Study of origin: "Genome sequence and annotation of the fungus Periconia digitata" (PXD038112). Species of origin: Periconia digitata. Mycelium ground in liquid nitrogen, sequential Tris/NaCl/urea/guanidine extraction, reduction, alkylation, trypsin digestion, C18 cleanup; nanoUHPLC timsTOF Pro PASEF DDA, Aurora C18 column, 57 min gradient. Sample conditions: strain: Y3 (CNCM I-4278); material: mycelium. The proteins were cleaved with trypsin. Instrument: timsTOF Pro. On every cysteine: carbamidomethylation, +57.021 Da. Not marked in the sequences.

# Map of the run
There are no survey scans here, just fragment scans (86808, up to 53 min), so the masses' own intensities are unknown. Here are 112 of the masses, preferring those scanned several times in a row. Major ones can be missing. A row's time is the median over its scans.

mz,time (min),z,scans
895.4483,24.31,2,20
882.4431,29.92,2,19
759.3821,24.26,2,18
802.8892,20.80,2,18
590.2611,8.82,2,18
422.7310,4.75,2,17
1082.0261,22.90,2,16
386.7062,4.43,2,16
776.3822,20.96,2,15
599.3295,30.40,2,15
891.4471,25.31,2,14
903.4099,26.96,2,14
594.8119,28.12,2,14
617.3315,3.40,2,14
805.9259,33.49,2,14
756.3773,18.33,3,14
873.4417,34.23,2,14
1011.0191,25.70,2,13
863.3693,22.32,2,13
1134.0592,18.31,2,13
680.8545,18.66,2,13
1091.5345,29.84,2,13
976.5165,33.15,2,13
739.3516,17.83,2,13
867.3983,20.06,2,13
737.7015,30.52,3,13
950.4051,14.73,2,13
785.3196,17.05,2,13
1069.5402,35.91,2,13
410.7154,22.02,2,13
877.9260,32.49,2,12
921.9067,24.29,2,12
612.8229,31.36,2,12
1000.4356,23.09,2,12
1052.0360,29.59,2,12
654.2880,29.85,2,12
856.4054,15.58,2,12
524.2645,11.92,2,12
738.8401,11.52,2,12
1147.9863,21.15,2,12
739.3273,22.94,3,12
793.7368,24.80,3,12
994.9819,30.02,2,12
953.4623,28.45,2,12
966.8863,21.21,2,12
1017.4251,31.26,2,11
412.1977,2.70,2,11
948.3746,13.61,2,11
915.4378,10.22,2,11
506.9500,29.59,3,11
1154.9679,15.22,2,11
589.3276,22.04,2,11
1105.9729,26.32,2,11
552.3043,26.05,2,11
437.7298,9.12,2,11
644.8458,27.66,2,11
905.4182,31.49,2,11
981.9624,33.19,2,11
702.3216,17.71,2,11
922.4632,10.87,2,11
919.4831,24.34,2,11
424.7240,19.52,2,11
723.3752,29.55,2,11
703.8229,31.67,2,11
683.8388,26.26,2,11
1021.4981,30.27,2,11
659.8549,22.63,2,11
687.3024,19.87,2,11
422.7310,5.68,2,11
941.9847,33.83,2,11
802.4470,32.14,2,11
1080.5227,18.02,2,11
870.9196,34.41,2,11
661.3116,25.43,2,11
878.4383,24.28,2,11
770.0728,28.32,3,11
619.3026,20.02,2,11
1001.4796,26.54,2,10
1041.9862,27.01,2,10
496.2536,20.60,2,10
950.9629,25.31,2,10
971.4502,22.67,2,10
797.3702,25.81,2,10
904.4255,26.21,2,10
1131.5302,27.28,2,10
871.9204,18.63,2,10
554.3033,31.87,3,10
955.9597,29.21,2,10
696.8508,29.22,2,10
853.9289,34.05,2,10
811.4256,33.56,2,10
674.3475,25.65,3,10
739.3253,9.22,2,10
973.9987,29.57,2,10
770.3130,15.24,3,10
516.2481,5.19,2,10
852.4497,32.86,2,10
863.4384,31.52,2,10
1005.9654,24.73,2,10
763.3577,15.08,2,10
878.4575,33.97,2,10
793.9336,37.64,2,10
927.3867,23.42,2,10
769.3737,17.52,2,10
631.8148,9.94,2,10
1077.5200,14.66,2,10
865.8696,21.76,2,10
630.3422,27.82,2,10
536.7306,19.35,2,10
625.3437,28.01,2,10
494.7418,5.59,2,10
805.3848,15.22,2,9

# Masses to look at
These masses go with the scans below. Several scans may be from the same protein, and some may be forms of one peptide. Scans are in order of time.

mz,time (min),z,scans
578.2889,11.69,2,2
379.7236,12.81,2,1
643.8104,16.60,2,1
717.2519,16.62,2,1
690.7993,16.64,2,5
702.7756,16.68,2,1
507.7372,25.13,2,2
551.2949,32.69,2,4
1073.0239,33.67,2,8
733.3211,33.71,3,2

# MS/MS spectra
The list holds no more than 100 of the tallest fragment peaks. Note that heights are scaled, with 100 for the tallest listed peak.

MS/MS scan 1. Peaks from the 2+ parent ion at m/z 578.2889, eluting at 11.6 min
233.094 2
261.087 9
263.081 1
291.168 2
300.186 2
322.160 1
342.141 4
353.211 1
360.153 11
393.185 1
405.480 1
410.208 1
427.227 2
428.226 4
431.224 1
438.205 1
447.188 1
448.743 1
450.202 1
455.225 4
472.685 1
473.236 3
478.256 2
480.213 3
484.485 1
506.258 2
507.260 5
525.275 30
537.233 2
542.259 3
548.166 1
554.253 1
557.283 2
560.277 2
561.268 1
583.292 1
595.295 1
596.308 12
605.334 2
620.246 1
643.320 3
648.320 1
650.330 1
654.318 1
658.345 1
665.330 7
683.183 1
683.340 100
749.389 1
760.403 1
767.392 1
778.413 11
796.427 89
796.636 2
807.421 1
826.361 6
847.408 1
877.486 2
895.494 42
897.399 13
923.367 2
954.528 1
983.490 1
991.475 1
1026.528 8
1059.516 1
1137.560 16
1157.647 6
Marked peaks:
  291.17 y3
  428.23 y4
  525.28 y5
  596.31 y6
  683.34 y7
  796.43 y8
  895.49 y9
  1026.53 y10
  261.09 b2
  360.15 b3
  473.24 b4
  560.28 b5
  410.21 y4-H2O
  507.26 y5-H2O
  665.33 y7-H2O
  778.41 y8-H2O
  877.49 y9-H2O
  342.14 b3-H2O
  455.23 b4-H2O
  542.26 b5-H2O
  847.41 b8-H2O
  991.48 b10-H2O
  233.09 a2
  393.19 int SAPH
Interpretation: EMVISAPHSGK [very strong, 99%]

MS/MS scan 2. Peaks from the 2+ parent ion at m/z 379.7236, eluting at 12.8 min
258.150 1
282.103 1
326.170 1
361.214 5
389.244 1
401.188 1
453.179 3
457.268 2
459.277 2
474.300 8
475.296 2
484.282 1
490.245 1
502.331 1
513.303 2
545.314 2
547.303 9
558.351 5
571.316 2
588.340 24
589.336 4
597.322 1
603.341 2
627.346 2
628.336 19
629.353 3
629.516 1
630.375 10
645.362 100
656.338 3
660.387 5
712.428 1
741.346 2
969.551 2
Marked peaks:
  361.21 y3
  474.30 y4
  588.34 y5
  645.36 y6
  457.27 y4-NH3
  571.32 y5-NH3
  627.35 y6-H2O
  628.34 y6-NH3
Interpretation: IGNLSVR [moderate, 80%]; alternatively other [very weak, 20%]

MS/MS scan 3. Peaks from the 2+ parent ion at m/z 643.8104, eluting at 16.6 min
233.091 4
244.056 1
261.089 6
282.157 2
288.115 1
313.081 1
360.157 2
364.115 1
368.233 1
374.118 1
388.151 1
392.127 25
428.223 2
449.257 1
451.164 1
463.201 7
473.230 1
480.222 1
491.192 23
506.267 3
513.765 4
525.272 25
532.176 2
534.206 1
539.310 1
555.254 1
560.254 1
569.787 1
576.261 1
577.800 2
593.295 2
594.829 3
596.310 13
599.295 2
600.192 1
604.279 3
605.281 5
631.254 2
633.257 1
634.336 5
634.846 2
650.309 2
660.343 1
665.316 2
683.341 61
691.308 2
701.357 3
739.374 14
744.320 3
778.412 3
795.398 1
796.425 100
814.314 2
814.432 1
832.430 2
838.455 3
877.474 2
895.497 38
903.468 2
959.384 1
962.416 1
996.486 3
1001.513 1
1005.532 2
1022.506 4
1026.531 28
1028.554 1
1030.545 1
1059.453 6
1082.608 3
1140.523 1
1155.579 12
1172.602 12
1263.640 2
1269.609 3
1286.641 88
Against scan 1, the neutral mass is about 131.04 Da heavier. Shared peaks include that scan's y4, y5, y6, y7, y8, y9 and y10. Shifted by that mass: that scan's b2 to 392.13 (b3 here), b3 to 491.19 (b4 here), b4 to 604.28 (b5 here), b5 to 691.31 (b6 here).
Marked peaks:
  428.22 y4
  525.27 y5
  596.31 y6
  683.34 y7
  796.43 y8
  895.50 y9
  1026.53 y10
  513.77 y10++
  1155.58 y11
  261.09 b2
  392.13 b3
  491.19 b4
  604.28 b5
  691.31 b6
  1140.52 b11
  778.41 y8-H2O
  877.47 y9-H2O
  569.79 y11-NH3++
  374.12 b3-H2O
  233.09 a2
  463.20 a4
  360.16 int EMV
Interpretation: MEMVISAPHSGK [very strong, 99%]

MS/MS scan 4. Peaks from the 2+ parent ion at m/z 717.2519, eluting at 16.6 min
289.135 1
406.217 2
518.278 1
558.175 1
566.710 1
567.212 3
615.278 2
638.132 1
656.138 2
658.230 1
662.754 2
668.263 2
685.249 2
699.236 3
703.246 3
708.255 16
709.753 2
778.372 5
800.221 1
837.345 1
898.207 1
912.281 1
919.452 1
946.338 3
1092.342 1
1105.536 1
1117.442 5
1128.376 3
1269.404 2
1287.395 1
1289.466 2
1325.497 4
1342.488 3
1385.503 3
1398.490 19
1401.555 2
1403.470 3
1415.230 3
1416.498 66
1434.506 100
Marked peaks:
  406.22 y3
  778.37 y7
  656.14 b6
  1287.40 b12
  289.14 y2-H2O
  638.13 b6-H2O
  1269.40 b12-H2O
  708.26 parent-H2O++
Interpretation: EGDSVDSGDLVCK plus an iron(III) ion in place of three protons (+52.911 Da), site not determined [weak, 40%]; alternatively other [weak, 60%]

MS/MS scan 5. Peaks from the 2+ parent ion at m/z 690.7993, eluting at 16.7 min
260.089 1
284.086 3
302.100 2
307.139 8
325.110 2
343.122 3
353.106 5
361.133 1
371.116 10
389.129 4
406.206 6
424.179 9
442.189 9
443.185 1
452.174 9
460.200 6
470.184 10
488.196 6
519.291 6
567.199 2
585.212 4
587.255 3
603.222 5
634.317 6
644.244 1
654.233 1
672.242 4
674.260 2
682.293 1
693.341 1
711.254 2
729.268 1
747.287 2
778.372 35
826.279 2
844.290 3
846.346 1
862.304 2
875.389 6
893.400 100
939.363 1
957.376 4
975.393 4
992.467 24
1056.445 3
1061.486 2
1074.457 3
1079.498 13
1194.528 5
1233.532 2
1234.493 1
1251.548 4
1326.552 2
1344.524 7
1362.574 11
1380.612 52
Marked peaks:
  307.14 y2
  406.21 y3
  519.29 y4
  634.32 y5
  778.37 y7
  893.40 y8
  992.47 y9
  1079.50 y10
  1194.53 y11
  1251.55 y12
  302.10 b3
  389.13 b4
  488.20 b5
  603.22 b6
  747.29 b8
  862.30 b9
  975.39 b10
  1074.46 b11
  1234.49 b12
  875.39 y8-H2O
  1061.49 y10-H2O
  1233.53 y12-H2O
  284.09 b3-H2O
  371.12 b4-H2O
  470.18 b5-H2O
  585.21 b6-H2O
  672.24 b7-H2O
  729.27 b8-H2O
  844.29 b9-H2O
  957.38 b10-H2O
  1056.45 b11-H2O
  361.13 a4
  460.20 a5
  682.29 parent-NH3++
  260.09 int GDS
Interpretation: EGDSVDSGDLVCK [very strong, 99%]

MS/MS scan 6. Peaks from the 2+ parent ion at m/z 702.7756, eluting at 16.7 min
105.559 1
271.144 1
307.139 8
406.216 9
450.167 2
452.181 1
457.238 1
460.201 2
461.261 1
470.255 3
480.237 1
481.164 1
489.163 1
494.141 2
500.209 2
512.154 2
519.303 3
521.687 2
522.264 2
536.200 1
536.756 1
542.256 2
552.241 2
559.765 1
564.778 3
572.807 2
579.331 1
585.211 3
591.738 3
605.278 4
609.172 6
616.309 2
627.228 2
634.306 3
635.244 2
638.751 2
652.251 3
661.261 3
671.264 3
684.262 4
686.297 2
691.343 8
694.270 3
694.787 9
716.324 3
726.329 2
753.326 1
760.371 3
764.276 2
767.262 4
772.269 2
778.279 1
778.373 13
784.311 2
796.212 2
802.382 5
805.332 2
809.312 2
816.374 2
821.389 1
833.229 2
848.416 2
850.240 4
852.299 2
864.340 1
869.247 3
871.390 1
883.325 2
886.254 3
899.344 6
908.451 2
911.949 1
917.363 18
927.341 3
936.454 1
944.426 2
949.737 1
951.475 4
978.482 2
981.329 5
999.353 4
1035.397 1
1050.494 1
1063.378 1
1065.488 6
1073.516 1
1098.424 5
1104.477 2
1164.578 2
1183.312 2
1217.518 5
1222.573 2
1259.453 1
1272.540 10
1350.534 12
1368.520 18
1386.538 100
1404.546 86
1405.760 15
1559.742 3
Compared with scan 5, the neutral mass is about 23.95 Da heavier. The peaks in common include that scan's y2, y3, y4 and y7. Shifted by that mass: scan 5's b9 to 886.25, b10 to 999.35, b11 to 1098.42, y8 to 917.36.
Marked peaks:
  307.14 y2
  406.22 y3
  519.30 y4
  691.34 y6
  778.37 y7
  917.36 y8
  552.24 y10++
  886.25 b9
  999.35 b10
  1098.42 b11
  616.31 y5-H2O
  760.37 y7-H2O
  899.34 y8-H2O
  500.21 y9-NH3++
  609.17 b6-H2O
  981.33 b10-H2O
  694.27 parent-NH3++
Interpretation: EGDSVDSGDLVCK plus an aluminium ion in place of three protons (+23.958 Da), site not determined [strong, 90%]

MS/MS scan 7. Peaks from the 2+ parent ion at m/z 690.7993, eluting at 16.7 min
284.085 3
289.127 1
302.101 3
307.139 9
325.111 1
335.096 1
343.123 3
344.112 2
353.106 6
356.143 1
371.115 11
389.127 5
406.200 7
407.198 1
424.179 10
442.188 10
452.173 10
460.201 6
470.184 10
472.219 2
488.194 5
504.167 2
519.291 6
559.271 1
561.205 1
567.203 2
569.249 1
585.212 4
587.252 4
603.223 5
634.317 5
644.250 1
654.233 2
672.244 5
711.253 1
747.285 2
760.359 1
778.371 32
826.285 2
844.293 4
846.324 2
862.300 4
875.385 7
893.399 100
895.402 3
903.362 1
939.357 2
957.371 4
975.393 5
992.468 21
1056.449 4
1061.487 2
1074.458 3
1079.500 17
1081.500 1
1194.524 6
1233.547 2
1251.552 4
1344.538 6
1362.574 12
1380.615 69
Same precursor as scan 5 and at about the same time. The peaks in common include scan 5's y4, y5, y7, y8, y9, y10, y11 and y12.
Marked peaks:
  307.14 y2
  519.29 y4
  634.32 y5
  778.37 y7
  893.40 y8
  992.47 y9
  1079.50 y10
  1194.52 y11
  1251.55 y12
  302.10 b3
  389.13 b4
  488.19 b5
  603.22 b6
  747.29 b8
  862.30 b9
  975.39 b10
  1074.46 b11
  760.36 y7-H2O
  875.39 y8-H2O
  1061.49 y10-H2O
  1233.55 y12-H2O
  284.09 b3-H2O
  371.12 b4-H2O
  470.18 b5-H2O
  585.21 b6-H2O
  672.24 b7-H2O
  844.29 b9-H2O
  957.37 b10-H2O
  1056.45 b11-H2O
  460.20 a5
Interpretation: EGDSVDSGDLVCK [very strong, 99%]

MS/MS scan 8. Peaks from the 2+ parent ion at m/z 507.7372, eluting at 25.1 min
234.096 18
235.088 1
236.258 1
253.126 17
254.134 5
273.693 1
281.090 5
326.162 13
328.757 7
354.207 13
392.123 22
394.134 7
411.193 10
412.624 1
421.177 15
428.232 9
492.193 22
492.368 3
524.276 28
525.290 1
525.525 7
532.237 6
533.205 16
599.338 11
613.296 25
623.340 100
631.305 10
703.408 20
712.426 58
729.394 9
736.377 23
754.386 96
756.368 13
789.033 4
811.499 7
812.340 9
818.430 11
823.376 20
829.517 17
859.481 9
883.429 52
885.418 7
Relative to scan 3, this peptide measures about 272.15 Da lighter. The peaks in common include that scan's b3. Moved by the same mass: that scan's y5 to 253.13 (y2 here), y7 to 411.19 (y4 here), y8 to 524.28 (y5 here), y9 to 623.34 (y6 here), y10 to 754.39 (y7 here).
Marked peaks:
  253.13 y2
  411.19 y4
  524.28 y5
  623.34 y6
  754.39 y7
  883.43 y8
  392.12 b3
  736.38 y7-H2O
Interpretation: MEMVISAPH [very strong, 99%]

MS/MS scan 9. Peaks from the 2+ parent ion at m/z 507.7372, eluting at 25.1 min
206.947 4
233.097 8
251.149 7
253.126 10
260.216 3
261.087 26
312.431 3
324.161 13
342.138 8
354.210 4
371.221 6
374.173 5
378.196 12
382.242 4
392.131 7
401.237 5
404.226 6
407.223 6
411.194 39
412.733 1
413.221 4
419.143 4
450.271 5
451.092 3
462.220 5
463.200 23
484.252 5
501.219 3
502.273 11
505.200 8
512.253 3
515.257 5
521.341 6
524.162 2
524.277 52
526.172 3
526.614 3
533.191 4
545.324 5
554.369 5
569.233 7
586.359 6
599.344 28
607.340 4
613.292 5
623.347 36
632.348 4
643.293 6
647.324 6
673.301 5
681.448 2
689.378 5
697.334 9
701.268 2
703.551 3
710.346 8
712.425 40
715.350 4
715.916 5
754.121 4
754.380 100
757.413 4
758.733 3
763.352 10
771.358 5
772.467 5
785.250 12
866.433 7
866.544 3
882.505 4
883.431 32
Same precursor as scan 8 and at about the same time. The peaks in common include scan 8's b3, y2, y4, y5, y6, y7 and y8.
Marked peaks:
  253.13 y2
  324.16 y3
  411.19 y4
  524.28 y5
  623.35 y6
  754.38 y7
  883.43 y8
  261.09 b2
  392.13 b3
  673.30 b6-H2O
  233.10 a2
Interpretation: MEMVISAPH [very strong, 99%]

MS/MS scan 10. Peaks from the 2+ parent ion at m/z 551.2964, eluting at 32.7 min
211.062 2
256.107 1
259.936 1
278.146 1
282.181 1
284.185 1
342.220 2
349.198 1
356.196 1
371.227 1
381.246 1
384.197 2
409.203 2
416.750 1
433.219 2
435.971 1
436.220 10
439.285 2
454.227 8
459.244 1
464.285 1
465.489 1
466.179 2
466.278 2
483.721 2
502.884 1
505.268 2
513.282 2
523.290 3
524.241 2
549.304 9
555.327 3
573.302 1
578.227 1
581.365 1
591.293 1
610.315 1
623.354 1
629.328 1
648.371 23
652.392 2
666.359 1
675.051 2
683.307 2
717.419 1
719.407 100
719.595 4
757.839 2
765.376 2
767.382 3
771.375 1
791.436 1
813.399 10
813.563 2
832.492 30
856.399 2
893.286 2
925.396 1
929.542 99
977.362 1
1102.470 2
Marked peaks:
  436.22 y4
  549.30 y5
  648.37 y6
  719.41 y7
  832.49 y8
  416.75 y8++
  929.54 y9
  454.23 b5
  282.18 int PIA
  371.23 int AVLS
  381.25 int PIAV
  581.37 int PIAVLS
Interpretation: GDPIAVLSAMK [very strong, 99%]

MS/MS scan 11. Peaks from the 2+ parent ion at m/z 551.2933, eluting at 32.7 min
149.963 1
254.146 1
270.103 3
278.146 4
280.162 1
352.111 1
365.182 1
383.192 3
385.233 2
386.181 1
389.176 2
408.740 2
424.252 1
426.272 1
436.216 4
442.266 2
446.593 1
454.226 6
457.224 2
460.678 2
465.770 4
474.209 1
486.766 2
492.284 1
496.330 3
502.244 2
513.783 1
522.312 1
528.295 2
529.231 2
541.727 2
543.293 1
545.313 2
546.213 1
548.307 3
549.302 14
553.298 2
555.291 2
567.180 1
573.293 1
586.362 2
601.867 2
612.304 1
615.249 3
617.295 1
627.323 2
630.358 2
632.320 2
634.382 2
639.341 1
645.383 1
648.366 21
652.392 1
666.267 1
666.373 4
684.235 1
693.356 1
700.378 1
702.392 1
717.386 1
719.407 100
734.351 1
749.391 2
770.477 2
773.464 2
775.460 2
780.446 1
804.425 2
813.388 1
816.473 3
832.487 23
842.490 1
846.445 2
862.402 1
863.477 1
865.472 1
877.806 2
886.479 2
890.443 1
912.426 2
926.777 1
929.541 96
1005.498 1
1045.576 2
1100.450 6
The same precursor as scan 10 and at about the same time. Recurring here: that scan's b5, y4, y5, y6, y7, y8 and y9.
Marked peaks:
  278.15 y2
  436.22 y4
  549.30 y5
  648.37 y6
  719.41 y7
  832.49 y8
  929.54 y9
  270.10 b3
  383.19 b4
  454.23 b5
  553.30 b6
  666.37 b7
  630.36 y6-H2O
  702.39 y7-NH3
  513.78 y10-H2O++
  365.18 b4-H2O
Interpretation: GDPIAVLSAMK [very strong, 99%]

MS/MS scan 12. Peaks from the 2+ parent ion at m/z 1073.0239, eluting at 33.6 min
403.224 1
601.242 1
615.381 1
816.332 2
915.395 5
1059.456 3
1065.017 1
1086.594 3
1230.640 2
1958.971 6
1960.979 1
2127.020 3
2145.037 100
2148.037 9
Marked peaks:
  403.22 y3
  615.38 y5
  1086.59 y10
  1230.64 y12
  1958.97 y19
  601.24 b6
  816.33 b8
  915.40 b9
  1059.46 b11
  2145.04 parent
Interpretation: ADPTDTSQVGSPMSGVLVEVR [strong, 90%]

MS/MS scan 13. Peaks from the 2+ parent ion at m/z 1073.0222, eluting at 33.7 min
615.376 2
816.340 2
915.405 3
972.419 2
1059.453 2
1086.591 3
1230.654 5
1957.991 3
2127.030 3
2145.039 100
Same precursor as scan 12 and at about the same time. Recurring here: that scan's b8, b9, b11, y5, y10 and y12.
Marked peaks:
  615.38 y5
  1086.59 y10
  1230.65 y12
  816.34 b8
  915.41 b9
  972.42 b10
  1059.45 b11
  2145.04 parent
Interpretation: ADPTDTSQVGSPMSGVLVEVR [strong, 90%]

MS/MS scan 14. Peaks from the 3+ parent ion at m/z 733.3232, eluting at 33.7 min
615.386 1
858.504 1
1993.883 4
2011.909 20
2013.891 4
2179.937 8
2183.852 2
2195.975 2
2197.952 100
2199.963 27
Marked peaks:
  615.39 y5
  858.50 y8
  2011.91 y19
  1993.88 y19-H2O
  2197.95 parent
Interpretation: ADPTDTSQVGSPMSGVLVEVR plus an iron(III) ion in place of three protons (+52.911 Da), site not determined [weak, 40%]; alternatively other [weak, 60%]

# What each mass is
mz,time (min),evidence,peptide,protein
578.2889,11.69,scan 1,EMVISAPHSGK,Pyruvate carboxylase (A0A9W4UVI6)
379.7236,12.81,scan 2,IGNLSVR (uncertain),"Pyruvate carboxylase (A0A9W4UVI6), if the peptide is right"
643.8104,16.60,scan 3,MEMVISAPHSGK,Pyruvate carboxylase (A0A9W4UVI6)
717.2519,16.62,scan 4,"EGDSVDSGDLVCK and an iron(III) ion in place of three protons (+52.911 Da), position not fixed by the fragments (only a guess)","Pyruvate carboxylase (A0A9W4UVI6), if the peptide is right"
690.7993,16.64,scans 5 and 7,EGDSVDSGDLVCK,Pyruvate carboxylase (A0A9W4UVI6)
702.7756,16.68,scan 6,EGDSVDSGDLVCK with an aluminium ion in place of three protons (+23.958 Da) (unlocalised),Pyruvate carboxylase (A0A9W4UVI6)
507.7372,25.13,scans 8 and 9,MEMVISAPH,Pyruvate carboxylase (A0A9W4UVI6)
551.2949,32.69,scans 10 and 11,GDPIAVLSAMK,Pyruvate carboxylase (A0A9W4UVI6)
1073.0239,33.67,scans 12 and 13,ADPTDTSQVGSPMSGVLVEVR,Pyruvate carboxylase (A0A9W4UVI6)
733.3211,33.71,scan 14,"ADPTDTSQVGSPMSGVLVEVR, carrying an iron(III) ion in place of three protons (+52.911 Da) at an undetermined site (only a guess)","Pyruvate carboxylase (A0A9W4UVI6), if the peptide is right"

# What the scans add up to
- Scans 1, 3, 5, 6, 7, 8, 9, 10, 11, 12 and 13: 6 peptides of Pyruvate carboxylase (PDIGIT_LOCUS14674, A0A9W4UVI6). These scans cover residues 1123-1143, 1153-1175 and 1183-1195 of its 1198 residues. Scans 2, 4 and 14 may belong here too.